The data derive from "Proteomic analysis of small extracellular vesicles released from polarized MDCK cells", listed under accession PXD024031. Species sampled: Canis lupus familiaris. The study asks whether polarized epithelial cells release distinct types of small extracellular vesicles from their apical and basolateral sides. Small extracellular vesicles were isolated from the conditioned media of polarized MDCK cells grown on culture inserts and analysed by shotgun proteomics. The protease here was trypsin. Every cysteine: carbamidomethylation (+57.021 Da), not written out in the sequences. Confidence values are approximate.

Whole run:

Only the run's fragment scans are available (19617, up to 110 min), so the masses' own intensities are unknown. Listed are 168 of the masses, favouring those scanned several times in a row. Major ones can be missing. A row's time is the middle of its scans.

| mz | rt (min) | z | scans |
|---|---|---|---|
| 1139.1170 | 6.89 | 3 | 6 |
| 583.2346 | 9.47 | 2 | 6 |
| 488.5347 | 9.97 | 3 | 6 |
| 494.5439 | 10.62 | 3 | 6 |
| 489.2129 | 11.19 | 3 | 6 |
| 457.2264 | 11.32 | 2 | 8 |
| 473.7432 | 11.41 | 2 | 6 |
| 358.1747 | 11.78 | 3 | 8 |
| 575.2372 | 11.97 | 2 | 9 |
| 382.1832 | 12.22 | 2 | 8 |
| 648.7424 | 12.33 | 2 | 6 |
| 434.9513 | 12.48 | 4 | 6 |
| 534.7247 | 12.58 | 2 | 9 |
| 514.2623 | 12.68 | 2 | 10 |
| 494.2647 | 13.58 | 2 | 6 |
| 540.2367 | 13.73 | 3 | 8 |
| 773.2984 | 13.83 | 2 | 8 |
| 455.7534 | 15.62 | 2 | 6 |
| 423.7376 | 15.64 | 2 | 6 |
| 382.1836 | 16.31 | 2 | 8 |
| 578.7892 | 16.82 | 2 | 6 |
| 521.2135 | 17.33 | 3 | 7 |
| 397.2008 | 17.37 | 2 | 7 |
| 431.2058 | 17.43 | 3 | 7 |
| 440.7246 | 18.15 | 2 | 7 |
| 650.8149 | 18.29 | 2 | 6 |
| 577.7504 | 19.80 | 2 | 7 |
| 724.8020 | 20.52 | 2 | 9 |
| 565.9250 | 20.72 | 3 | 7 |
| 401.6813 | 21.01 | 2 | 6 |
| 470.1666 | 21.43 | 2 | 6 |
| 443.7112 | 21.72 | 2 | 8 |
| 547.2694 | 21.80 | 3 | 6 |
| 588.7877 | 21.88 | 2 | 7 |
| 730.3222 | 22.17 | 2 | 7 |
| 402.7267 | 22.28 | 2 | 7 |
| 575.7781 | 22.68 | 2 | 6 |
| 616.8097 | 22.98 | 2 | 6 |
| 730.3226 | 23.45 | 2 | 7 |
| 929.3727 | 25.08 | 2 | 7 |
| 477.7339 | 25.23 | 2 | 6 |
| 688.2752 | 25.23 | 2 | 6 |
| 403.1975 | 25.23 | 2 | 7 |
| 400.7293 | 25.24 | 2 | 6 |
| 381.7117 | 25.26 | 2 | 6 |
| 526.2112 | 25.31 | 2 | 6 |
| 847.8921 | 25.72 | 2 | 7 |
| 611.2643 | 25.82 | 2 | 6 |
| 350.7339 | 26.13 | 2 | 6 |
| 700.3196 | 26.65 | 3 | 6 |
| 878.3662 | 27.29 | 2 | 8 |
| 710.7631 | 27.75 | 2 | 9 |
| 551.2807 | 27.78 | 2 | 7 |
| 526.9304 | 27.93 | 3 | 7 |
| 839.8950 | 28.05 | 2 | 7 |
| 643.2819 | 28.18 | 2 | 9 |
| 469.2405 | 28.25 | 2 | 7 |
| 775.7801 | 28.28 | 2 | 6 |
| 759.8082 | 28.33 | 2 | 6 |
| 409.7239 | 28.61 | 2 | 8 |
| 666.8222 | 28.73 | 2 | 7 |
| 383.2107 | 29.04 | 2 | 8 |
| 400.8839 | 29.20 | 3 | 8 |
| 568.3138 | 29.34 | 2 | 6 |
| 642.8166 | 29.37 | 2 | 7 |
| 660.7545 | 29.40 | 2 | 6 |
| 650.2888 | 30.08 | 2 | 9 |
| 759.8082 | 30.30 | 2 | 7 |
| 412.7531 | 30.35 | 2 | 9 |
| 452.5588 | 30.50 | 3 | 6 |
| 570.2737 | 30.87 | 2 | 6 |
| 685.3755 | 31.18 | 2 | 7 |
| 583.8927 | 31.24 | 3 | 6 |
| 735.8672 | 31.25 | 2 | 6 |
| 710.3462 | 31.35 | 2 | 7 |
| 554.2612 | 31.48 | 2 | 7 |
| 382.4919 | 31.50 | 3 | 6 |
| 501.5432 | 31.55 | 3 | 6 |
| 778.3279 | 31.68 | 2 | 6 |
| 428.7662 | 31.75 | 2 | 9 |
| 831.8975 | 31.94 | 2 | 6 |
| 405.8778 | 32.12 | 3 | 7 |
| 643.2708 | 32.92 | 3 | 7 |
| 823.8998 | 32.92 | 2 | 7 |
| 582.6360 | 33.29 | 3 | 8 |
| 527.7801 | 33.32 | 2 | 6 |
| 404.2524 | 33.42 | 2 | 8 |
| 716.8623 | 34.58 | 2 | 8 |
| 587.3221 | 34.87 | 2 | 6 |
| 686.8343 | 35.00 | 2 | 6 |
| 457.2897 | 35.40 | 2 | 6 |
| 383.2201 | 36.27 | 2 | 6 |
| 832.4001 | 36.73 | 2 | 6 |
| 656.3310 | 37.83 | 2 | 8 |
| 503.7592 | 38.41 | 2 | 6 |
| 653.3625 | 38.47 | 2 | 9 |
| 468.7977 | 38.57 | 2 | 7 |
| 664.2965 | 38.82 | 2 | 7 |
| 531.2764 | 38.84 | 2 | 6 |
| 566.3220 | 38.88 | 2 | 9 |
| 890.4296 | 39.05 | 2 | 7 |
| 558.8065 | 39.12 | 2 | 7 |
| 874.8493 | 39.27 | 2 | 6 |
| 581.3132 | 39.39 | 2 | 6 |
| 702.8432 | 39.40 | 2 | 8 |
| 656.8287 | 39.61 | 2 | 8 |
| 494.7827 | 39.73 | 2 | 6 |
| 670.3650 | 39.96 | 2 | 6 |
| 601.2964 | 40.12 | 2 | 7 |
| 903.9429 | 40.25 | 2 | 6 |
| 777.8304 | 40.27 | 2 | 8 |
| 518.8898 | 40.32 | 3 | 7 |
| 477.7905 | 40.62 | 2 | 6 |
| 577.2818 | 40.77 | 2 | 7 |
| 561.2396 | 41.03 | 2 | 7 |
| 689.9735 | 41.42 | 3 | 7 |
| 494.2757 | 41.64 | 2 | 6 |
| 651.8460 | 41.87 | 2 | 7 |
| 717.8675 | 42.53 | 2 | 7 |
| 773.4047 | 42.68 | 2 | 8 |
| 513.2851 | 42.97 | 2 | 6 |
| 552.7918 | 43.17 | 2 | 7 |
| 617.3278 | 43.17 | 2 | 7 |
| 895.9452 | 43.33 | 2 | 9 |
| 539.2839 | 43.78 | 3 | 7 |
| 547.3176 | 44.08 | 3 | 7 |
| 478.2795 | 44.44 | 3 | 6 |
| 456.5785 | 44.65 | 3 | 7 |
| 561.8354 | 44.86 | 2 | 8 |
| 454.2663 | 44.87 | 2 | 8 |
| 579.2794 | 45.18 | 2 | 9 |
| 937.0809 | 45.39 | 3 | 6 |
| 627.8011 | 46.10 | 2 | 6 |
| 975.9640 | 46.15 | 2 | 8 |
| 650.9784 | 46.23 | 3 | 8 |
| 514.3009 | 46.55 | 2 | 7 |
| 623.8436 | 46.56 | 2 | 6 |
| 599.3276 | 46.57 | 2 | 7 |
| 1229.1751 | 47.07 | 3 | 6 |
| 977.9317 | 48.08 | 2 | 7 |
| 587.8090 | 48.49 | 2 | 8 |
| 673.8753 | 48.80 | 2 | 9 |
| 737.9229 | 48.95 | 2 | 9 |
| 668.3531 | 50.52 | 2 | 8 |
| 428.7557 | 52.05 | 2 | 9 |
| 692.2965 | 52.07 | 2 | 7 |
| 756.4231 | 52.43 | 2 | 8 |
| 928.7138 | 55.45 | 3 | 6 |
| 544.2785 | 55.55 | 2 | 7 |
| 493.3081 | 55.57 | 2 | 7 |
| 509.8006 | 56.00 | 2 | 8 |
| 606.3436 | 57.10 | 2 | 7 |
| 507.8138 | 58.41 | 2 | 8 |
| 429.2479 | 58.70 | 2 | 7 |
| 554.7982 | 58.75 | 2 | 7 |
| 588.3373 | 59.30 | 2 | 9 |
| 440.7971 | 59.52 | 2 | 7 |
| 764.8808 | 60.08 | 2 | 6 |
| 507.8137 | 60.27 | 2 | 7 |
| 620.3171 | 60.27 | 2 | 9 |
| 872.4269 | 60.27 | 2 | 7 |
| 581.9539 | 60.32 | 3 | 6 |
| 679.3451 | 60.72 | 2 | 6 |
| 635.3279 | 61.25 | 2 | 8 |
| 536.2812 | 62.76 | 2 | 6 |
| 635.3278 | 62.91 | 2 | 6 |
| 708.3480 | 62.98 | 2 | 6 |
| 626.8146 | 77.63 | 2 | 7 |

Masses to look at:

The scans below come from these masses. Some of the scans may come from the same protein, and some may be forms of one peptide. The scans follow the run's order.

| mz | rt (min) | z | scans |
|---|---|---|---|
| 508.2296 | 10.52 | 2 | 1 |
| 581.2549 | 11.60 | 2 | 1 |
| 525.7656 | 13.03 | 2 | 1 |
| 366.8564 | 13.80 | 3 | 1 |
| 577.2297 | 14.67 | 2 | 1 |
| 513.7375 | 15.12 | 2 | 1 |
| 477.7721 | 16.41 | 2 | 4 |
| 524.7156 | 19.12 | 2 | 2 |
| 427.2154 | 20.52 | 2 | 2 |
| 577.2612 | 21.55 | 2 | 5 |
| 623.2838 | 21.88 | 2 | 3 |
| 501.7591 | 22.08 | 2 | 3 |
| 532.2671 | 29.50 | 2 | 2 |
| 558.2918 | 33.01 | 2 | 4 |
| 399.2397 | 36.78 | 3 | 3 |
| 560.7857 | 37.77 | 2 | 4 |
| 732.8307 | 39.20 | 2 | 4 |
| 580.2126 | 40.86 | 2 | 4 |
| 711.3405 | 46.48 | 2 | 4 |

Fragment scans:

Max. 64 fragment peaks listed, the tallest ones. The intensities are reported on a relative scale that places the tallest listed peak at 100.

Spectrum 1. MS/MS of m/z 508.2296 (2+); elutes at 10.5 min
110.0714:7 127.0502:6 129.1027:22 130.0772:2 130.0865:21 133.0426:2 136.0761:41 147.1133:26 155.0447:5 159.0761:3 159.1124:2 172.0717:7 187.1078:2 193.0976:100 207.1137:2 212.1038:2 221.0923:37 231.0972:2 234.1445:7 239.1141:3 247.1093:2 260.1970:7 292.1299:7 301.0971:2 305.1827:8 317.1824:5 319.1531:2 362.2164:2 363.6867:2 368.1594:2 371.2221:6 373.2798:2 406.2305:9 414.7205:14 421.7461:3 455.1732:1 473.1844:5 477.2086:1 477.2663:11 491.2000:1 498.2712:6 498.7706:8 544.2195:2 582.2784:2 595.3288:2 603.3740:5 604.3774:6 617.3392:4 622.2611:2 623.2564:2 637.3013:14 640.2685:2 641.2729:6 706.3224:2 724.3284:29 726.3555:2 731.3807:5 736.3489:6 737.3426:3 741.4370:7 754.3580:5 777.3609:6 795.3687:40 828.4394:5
Top hit: GYASCATASK (99%)
Source protein: Slit homolog 3 protein (SLIT3, A0A8C0LQV8)
Identified fragments: y1 = 147.11, y2 = 234.14, y3 = 305.18, y4 = 406.23, y5 = 477.27, y6 = 637.30, y6^2 = 319.15, y7 = 724.33, y8 = 795.37, b2 = 221.09, b3 = 292.13, y1-18 = 129.10, y1-17 = 130.09, y7-18 = 706.32, y8-18 = 777.36, a2 = 193.10, internal AS = 159.08, Imm-C(cam) = 133.04, Imm-Y = 136.08

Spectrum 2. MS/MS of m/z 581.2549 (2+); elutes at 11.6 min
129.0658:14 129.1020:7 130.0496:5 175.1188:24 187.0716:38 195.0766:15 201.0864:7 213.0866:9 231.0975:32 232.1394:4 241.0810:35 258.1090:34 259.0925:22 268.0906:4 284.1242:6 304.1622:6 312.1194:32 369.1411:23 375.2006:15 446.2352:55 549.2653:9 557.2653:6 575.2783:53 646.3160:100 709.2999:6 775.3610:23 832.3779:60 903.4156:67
Top hit: EEAGEAEAAER (99%)
Source protein: Cystin 1 (CYS1, A0A8P0PGC7)
Identified fragments: y1 = 175.12, y2 = 304.16, y3 = 375.20, y4 = 446.24, y5 = 575.28, y6 = 646.32, y7 = 775.36, y8 = 832.38, y9 = 903.42, b2 = 259.09, y5-18 = 557.27, b2-18 = 241.08, b3-18 = 312.12, b4-18 = 369.14, a2 = 231.10, internal AG = 129.07, internal GE = 187.07, internal EA = 201.09, internal EAG = 258.11

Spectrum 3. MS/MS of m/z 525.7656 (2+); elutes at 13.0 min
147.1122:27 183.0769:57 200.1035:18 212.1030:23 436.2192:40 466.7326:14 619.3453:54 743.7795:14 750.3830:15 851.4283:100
Top hit: AQTMTNSGIK (90%)
Source protein: Aminoacyl tRNA synthetase complex interacting multifunctional protein 1 (AIMP1, A0A8C0TB88)
Identified fragments: y1 = 147.11, y6 = 619.35, y7 = 750.38, y8 = 851.43, b2 = 200.10, b2-17 = 183.08

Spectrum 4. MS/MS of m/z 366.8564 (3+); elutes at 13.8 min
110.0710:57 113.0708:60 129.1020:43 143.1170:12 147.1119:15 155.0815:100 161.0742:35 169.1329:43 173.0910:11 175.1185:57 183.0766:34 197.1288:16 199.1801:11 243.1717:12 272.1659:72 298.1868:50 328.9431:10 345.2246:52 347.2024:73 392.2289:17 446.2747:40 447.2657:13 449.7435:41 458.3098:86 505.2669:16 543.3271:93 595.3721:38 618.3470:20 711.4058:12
Top hit: EADSTHLAVR (99%)
Source protein: Progranulin (GRN, A0A8C0M712)
Identified fragments: y1 = 175.12, y3 = 345.22, y4 = 458.31, y5 = 595.37, y5^2 = 298.19, y7^2 = 392.23, y8^2 = 449.74, b2-18 = 183.08, a2 = 173.09, Imm-H = 110.07

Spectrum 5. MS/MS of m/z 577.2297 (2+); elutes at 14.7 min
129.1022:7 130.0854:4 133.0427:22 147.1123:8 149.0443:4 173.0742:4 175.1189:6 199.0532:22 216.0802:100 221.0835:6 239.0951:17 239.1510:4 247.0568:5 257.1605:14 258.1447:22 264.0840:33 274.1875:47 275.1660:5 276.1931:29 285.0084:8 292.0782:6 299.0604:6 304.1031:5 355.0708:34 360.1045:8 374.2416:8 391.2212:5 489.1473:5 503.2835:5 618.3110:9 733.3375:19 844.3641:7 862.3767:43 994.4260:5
Top hit: CMEDDEVQK (99%)
Source protein: Claudin (A0A8C0NNY9)
Identified fragments: y1 = 147.11, y2 = 275.17, y3 = 374.24, y4 = 503.28, y5 = 618.31, y6 = 733.34, y7 = 862.38, b2 = 292.08, y1-18 = 129.10, y1-17 = 130.09, y2-18 = 257.16, y2-17 = 258.14, y7-18 = 844.36, a1 = 133.04, a2 = 264.08, internal EDD = 360.10, internal EDDE = 489.15

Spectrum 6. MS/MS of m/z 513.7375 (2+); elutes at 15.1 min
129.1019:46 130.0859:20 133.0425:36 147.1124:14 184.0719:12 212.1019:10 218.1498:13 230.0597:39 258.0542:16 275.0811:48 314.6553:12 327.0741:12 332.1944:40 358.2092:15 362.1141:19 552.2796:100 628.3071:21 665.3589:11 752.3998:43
Top hit: CNSIGYNAK (99%)
Source protein: Endothelial lipase (LIPG, A0A8C0LYV5)
Identified fragments: y1 = 147.11, y2 = 218.15, y3 = 332.19, y5 = 552.28, y6 = 665.36, y7 = 752.40, b2 = 275.08, b3 = 362.11, y1-18 = 129.10, y1-17 = 130.09, b2-17 = 258.05, a1 = 133.04

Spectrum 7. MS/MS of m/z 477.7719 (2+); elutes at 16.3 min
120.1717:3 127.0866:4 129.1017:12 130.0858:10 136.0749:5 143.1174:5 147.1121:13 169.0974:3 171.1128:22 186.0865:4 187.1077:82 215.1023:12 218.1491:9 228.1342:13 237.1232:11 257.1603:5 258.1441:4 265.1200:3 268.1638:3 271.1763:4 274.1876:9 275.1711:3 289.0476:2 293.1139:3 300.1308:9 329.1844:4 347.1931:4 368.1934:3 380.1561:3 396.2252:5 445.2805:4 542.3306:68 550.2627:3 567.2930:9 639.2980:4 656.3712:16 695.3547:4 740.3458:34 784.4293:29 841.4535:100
Top hit: IGGANPGLQK (99%)
Source protein: Carbonic anhydrase (CA2, A0A8C0MM32)
Identified fragments: y1 = 147.11, y2 = 275.17, y4 = 445.28, y5 = 542.33, y6 = 656.37, y8 = 784.43, y9 = 841.45, b2 = 171.11, b3 = 228.13, b7 = 567.29, y1-18 = 129.10, y1-17 = 130.09, y2-18 = 257.16, y2-17 = 258.14, b7-17 = 550.26, a2 = 143.12, internal AN = 186.09, internal PGL = 268.16, internal GGAN = 300.13, internal PGLQ = 396.23

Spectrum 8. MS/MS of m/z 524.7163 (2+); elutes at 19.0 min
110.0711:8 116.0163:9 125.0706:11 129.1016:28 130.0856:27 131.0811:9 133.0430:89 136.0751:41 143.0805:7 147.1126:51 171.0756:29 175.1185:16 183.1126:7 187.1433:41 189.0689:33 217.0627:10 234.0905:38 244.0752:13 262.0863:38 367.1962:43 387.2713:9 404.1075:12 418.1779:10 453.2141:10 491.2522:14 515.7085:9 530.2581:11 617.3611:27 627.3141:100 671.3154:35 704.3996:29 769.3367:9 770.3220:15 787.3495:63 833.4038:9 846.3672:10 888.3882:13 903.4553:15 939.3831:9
Top hit: CTCPYGYK (99%)
Source protein: Slit homolog 3 protein (SLIT3, A0A8C0LQV8)
Identified fragments: y1 = 147.11, y3 = 367.20, y4 = 530.26, y5 = 627.31, y6 = 787.35, y7 = 888.39, b2 = 262.09, y1-18 = 129.10, y1-17 = 130.09, y6-17 = 770.32, b2-18 = 244.08, b3-18 = 404.11, a1 = 133.04, a2 = 234.09, precursor-18^2 = 515.71, Imm-Y = 136.08

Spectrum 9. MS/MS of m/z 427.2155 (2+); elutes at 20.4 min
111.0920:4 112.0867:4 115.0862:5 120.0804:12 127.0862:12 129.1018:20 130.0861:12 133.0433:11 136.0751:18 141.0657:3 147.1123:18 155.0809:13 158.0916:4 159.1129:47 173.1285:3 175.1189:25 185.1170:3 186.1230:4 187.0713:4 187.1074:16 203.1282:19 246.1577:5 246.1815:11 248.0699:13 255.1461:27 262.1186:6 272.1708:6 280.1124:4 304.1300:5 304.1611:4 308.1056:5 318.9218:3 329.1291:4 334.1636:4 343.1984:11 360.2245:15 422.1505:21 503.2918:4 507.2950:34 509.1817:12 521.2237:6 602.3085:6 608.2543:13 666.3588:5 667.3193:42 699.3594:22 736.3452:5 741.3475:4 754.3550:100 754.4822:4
Top hit: VSCFNVK (99%)
Source protein: Integrin alpha-V (A0A8C0S2C7)
Identified fragments: y1 = 147.11, y2 = 246.18, y3 = 360.22, y4 = 507.30, y5 = 667.32, y5^2 = 334.16, y6 = 754.36, b2 = 187.11, b5 = 608.25, y1-18 = 129.10, y1-17 = 130.09, y3-17 = 343.20, y6-18 = 736.35, b3-18 = 329.13, a2 = 159.11, internal SC = 248.07, internal FN = 262.12, internal CF-28 = 280.11, internal CF = 308.11, internal CFN = 422.15, internal SCFN = 509.18, Imm-F = 120.08, Imm-C(cam) = 133.04

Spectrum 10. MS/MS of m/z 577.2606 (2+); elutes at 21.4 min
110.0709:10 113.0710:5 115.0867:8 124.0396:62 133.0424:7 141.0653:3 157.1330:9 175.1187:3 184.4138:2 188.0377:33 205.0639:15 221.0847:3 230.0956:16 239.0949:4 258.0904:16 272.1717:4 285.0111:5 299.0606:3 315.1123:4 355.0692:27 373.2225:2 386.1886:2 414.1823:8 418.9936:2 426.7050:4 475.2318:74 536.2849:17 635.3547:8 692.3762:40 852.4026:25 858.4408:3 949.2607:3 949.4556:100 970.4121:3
Top hit: GM[Oxidation]PCGVYTPR (99%)
Source protein: Insulin-like growth factor-binding protein 4 (RAPGEFL1, A0A8C0NGH5)
Identified fragments: y1 = 175.12, y2 = 272.17, y3 = 373.22, y4 = 536.28, y5 = 635.35, y6 = 692.38, y7 = 852.40, y7^2 = 426.71, y8 = 949.46, y8^2 = 475.23, b2 = 205.06, b2-64 = 141.07, internal PC-28 = 230.10, internal PC = 258.09, internal PCG = 315.11, internal PCGV = 414.18, Imm-C(cam) = 133.04

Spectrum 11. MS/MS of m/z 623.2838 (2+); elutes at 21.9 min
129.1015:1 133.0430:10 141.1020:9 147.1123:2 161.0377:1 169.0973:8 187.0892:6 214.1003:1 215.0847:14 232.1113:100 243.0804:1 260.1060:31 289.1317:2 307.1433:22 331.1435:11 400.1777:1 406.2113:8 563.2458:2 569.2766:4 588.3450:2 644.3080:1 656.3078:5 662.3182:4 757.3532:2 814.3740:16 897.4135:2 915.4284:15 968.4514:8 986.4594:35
Top hit: CVATGTSYVCK (99%)
Source protein: Slit homolog 3 protein (SLIT3, A0A8C0LQV8)
Identified fragments: y1 = 147.11, y2 = 307.14, y3 = 406.21, y4 = 569.28, y5 = 656.31, y6 = 757.35, y7 = 814.37, y8 = 915.43, y9 = 986.46, b2 = 260.11, b3 = 331.14, y1-18 = 129.10, y2-18 = 289.13, y8-18 = 897.41, y9-18 = 968.45, a1 = 133.04, a2 = 232.11

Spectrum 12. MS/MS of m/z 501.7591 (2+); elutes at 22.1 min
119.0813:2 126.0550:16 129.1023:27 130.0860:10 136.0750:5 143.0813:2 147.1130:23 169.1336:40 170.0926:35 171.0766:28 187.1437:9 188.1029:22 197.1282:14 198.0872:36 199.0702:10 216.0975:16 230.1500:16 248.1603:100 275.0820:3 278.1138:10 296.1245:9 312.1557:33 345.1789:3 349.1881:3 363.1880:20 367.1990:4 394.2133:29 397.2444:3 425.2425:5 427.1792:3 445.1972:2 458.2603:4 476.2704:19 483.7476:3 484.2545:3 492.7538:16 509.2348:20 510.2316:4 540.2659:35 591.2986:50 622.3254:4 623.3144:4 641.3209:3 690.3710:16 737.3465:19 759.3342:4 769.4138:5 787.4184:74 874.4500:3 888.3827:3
Top hit: QSPVDIDTK (99%)
Source protein: Carbonic anhydrase (CA2, A0A8C0MM32)
Identified fragments: y1 = 147.11, y2 = 248.16, y3 = 363.19, y4 = 476.27, y5 = 591.30, y6 = 690.37, y7 = 787.42, y7^2 = 394.21, y8 = 874.45, b2 = 216.10, y1-18 = 129.10, y1-17 = 130.09, y2-18 = 230.15, y3-18 = 345.18, y4-18 = 458.26, y7-18 = 769.41, b2-18 = 198.09, b2-17 = 199.07, b3-17 = 296.12, b5-18 = 509.23, b6-18 = 622.33, b7-18 = 737.35, a2 = 188.10, precursor-18^2 = 492.75, internal PV-28 = 169.13, internal PV = 197.13, internal PVD = 312.16, internal PVDI = 425.24, internal PVDID = 540.27

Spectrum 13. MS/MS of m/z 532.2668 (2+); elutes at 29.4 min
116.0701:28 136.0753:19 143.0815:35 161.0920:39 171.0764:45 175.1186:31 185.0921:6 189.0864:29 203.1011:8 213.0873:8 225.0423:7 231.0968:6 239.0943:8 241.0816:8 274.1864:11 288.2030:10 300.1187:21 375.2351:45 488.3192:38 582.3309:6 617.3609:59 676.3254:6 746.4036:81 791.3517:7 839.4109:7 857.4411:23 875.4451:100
Top hit: STEEELSIR (99%)
Source protein: Endothelial lipase (LIPG, A0A8C0LYV5)
Identified fragments: y1 = 175.12, y2 = 288.20, y3 = 375.24, y4 = 488.32, y5 = 617.36, y6 = 746.40, y7 = 875.45, b2 = 189.09, y7-18 = 857.44, b2-18 = 171.08, b3-18 = 300.12, a2 = 161.09, internal TE-28 = 203.10, internal TE-18 = 213.09, internal TE = 231.10

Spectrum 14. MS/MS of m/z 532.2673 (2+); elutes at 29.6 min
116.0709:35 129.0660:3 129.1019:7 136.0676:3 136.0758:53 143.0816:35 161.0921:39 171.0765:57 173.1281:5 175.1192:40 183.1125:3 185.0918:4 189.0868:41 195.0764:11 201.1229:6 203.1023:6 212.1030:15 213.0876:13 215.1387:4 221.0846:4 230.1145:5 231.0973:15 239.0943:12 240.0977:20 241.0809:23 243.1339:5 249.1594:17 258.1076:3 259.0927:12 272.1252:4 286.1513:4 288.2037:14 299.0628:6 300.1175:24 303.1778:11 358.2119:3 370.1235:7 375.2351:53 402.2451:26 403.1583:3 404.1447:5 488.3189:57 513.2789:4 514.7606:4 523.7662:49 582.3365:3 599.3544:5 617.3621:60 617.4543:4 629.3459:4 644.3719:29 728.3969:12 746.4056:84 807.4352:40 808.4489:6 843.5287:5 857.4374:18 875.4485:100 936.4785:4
The same precursor as scan 13 and at about the same time. Recurring here: that scan's b2, y1, y2, y3, y4, y5, y6 and y7.
Top hit: STEEELSIR (99%)
Source protein: Endothelial lipase (LIPG, A0A8C0LYV5)
Identified fragments: y1 = 175.12, y2 = 288.20, y3 = 375.24, y4 = 488.32, y5 = 617.36, y6 = 746.41, y7 = 875.45, b2 = 189.09, y3-17 = 358.21, y5-18 = 599.35, y6-18 = 728.40, y7-18 = 857.44, b2-18 = 171.08, b3-18 = 300.12, a2 = 161.09, internal LS-28 = 173.13, internal LS-18 = 183.11, internal LS = 201.12, internal TE-28 = 203.10, internal TE-18 = 213.09, internal EL-28 = 215.14, internal TE = 231.10, internal EE-18 = 241.08, internal EL = 243.13, internal EE = 259.09

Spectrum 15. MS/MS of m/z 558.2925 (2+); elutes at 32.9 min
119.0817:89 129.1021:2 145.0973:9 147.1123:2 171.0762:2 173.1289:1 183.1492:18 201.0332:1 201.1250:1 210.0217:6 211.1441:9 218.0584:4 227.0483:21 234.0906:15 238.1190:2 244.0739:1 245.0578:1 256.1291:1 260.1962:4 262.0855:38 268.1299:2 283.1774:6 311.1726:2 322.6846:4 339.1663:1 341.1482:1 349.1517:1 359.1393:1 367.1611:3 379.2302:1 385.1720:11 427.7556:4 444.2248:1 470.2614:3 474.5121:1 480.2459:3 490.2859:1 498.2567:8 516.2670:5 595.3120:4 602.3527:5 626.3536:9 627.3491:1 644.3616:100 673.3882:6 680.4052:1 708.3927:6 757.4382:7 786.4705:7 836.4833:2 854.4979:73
Top hit: TCPLPGTELK (99%)
Source protein: Integrin alpha-V (A0A8C0S2C7)
Identified fragments: y1 = 147.11, y2 = 260.20, y4 = 490.29, y6 = 644.36, y6^2 = 322.68, y7 = 757.44, y7^2 = 379.23, y8 = 854.50, y8^2 = 427.76, b2 = 262.09, b3 = 359.14, y1-18 = 129.10, y6-18 = 626.35, y8-18 = 836.48, b2-18 = 244.07, a2 = 234.09, internal PL-28 = 183.15, internal PL = 211.14, internal PGT-18 = 238.12, internal PGT = 256.13, internal PGTE = 385.17, internal PGTEL = 498.26, internal PLPGTE = 595.31

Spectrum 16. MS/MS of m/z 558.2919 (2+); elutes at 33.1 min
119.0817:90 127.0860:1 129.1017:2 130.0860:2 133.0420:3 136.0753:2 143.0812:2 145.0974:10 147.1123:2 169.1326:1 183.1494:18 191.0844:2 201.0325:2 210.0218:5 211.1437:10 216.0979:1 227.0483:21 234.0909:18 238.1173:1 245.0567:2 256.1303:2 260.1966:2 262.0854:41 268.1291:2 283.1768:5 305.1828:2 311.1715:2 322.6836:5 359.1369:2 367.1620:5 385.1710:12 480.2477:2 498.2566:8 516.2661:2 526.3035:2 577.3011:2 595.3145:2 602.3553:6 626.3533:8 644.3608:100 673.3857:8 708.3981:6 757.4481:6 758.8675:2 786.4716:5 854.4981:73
Same precursor as scan 15 and at about the same time. Recurring here: that scan's b2, b3, y1, y2, y6, y6^2, y7 and y8.
Top hit: TCPLPGTELK (99%)
Source protein: Integrin alpha-V (A0A8C0S2C7)
Identified fragments: y1 = 147.11, y2 = 260.20, y6 = 644.36, y6^2 = 322.68, y7 = 757.45, y8 = 854.50, b2 = 262.09, b3 = 359.14, y1-18 = 129.10, y1-17 = 130.09, y6-18 = 626.35, a2 = 234.09, internal PL-28 = 183.15, internal PL = 211.14, internal PGT-18 = 238.12, internal PGT = 256.13, internal PGTE = 385.17, internal PGTEL = 498.26, Imm-C(cam) = 133.04

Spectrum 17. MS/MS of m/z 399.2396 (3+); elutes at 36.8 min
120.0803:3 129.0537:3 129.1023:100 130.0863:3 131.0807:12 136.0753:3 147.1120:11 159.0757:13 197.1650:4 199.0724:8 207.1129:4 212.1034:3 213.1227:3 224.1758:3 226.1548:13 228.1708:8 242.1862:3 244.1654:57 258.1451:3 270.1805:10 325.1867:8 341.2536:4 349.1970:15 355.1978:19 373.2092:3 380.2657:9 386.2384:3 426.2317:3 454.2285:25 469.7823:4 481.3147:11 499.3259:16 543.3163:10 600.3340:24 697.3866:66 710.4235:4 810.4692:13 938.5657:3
Top hit: TGVKLPGGLEPK (99%)
Source protein: Insulin-like growth factor-binding protein 4 (RAPGEFL1, A0A8C0NGH5)
Identified fragments: y1 = 147.11, y2 = 244.17, y3 = 373.21, y5 = 543.32, y6 = 600.33, y7 = 697.39, y7^2 = 349.20, y8 = 810.47, y9 = 938.57, y9^2 = 469.78, b2 = 159.08, b3 = 258.15, b4 = 386.24, b5 = 499.33, b8 = 710.42, y1-18 = 129.10, y1-17 = 130.09, y2-18 = 226.15, y3-18 = 355.20, b5-18 = 481.31, a2 = 131.08, internal PGG = 212.10, internal VK = 228.17, internal KL = 242.19, internal LPGG = 325.19, internal VKL = 341.25, internal PGGLE = 454.23

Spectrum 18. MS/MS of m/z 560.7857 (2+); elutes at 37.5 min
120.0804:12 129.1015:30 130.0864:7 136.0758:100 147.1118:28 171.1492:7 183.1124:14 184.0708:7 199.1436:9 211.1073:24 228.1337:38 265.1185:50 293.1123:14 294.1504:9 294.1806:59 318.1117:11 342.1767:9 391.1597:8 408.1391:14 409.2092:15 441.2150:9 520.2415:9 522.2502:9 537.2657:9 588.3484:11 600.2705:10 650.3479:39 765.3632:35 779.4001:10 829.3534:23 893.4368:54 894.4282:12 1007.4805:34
Top hit: INNELQDFK (99%)
Source protein: Slit homolog 3 protein (SLIT3, A0A8C0LQV8)
Identified fragments: y1 = 147.11, y2 = 294.18, y3 = 409.21, y4 = 537.27, y5 = 650.35, y6 = 779.40, y7 = 893.44, y8 = 1007.48, b2 = 228.13, b3 = 342.18, y1-18 = 129.10, y1-17 = 130.09, y4-17 = 520.24, b2-17 = 211.11, internal QDF = 391.16, Imm-F = 120.08

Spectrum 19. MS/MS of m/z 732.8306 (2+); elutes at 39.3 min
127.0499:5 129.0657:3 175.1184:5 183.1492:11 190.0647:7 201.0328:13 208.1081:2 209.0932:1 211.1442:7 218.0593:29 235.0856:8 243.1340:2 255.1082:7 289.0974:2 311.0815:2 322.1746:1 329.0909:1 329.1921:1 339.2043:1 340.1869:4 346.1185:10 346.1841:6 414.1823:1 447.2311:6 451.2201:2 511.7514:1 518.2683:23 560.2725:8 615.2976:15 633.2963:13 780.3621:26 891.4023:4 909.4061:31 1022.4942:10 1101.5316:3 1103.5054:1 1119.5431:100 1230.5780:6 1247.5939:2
Top hit: GCQPIEFDATGNR (99%)
Source protein: a variant or close relative of Integrin alpha-V (A0A8C0S2C7)
Identified fragments: y1 = 175.12, y3 = 346.18, y4 = 447.23, y5 = 518.27, y6 = 633.30, y7 = 780.36, y8 = 909.41, y9 = 1022.49, y9^2 = 511.75, y10 = 1119.54, y10^2 = 560.27, y11 = 1247.59, b2 = 218.06, b3 = 346.12, y8-18 = 891.40, y10-18 = 1101.53, y11-17 = 1230.58, y11-18^2 = 615.30, b3-17 = 329.09, a2 = 190.06, internal PI-28 = 183.15, internal PI = 211.14, internal IE = 243.13, internal CQ = 289.10, internal PIE-18 = 322.17, internal QPI = 339.20, internal PIE = 340.19

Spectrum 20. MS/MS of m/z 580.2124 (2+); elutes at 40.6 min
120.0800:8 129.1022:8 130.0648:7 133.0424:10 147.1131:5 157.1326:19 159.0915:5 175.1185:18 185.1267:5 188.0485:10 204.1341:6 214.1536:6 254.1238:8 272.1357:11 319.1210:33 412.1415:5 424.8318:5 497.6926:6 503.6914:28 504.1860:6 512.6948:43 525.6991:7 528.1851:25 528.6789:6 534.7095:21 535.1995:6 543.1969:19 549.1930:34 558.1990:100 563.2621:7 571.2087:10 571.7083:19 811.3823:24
Top hit: no peptide assigned

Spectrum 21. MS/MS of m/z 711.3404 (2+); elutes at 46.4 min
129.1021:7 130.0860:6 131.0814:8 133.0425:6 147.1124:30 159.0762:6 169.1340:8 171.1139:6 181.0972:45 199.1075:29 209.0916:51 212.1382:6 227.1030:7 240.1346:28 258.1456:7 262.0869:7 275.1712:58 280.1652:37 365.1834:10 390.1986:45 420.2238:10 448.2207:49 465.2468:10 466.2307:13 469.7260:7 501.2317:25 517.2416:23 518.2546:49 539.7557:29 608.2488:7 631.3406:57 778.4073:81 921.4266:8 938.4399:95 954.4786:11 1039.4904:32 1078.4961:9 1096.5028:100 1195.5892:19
Top hit: EPVGTCFLQDGAK (99%)
Source protein: Integrin alpha-V (A0A8C0S2C7)
Identified fragments: y1 = 147.11, y3 = 275.17, y4 = 390.20, y5 = 518.25, y6 = 631.34, y7 = 778.41, y8 = 938.44, y8^2 = 469.73, y9 = 1039.49, y10 = 1096.50, y11 = 1195.59, b2 = 227.10, y1-18 = 129.10, y1-17 = 130.09, y3-17 = 258.15, y5-17 = 501.23, y8-17 = 921.43, y10-18 = 1078.50, y10-18^2 = 539.76, b2-18 = 209.09, b4-18 = 365.18, b5-18 = 466.23, a2 = 199.11, internal GT-28 = 131.08, internal GT = 159.08, internal TC = 262.09, Imm-C(cam) = 133.04

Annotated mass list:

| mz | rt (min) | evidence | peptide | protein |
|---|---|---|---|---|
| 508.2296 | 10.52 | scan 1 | GYASCATASK | SLIT3 |
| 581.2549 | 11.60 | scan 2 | EEAGEAEAAER | CYS1 |
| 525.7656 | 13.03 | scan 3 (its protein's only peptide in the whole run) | AQTMTNSGIK | AIMP1 (rests on one peptide) |
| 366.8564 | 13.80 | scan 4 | EADSTHLAVR | GRN |
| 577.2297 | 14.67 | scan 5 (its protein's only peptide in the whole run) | CMEDDEVQK | Claudin (A0A8C0NNY9) (rests on one peptide) |
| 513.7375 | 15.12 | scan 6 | CNSIGYNAK | LIPG |
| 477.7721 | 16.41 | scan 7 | IGGANPGLQK | CA2 |
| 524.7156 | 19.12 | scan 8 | CTCPYGYK | SLIT3 |
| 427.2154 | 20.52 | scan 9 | VSCFNVK | Integrin alpha-V (A0A8C0S2C7) |
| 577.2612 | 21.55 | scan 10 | GM[Oxidation]PCGVYTPR | RAPGEFL1 |
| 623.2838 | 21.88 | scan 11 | CVATGTSYVCK | SLIT3 |
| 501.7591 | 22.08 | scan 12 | QSPVDIDTK | CA2 |
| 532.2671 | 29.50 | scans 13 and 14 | STEEELSIR | LIPG |
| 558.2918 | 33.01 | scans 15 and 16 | TCPLPGTELK | Integrin alpha-V (A0A8C0S2C7) |
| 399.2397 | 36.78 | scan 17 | TGVKLPGGLEPK | RAPGEFL1 |
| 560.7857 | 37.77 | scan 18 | INNELQDFK | SLIT3 |
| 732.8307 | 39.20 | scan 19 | GCQPIEFDATGNR | a variant or close relative of Integrin alpha-V (A0A8C0S2C7) |
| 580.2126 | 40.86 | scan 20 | unknown | - |
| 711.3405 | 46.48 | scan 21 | EPVGTCFLQDGAK | Integrin alpha-V (A0A8C0S2C7) |

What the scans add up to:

- Scans 1, 8, 11 and 18: 4 peptides of Slit homolog 3 protein (SLIT3, A0A8C0LQV8). These scans cover residues 942-949, 1312-1320, 1383-1393 and 1463-1472 of its 1523 residues.
- Scans 6, 13 and 14: 2 peptides of Endothelial lipase (LIPG, A0A8C0LYV5). These scans cover residues 316-324 and 439-447 of its 504 residues.
- Scans 7 and 12: 2 peptides of Carbonic anhydrase (CA2, A0A8C0MM32). These scans cover residues 66-74 and 187-196 of its 298 residues.
- Scans 9, 15, 16, 19 and 21: 4 peptides of Integrin alpha-V (A0A8C0S2C7) or of its close relatives.
- Scans 10 and 17: 2 peptides of Insulin-like growth factor-binding protein 4 (RAPGEFL1, A0A8C0NGH5). These scans cover residues 566-575 and 735-746 of its 760 residues.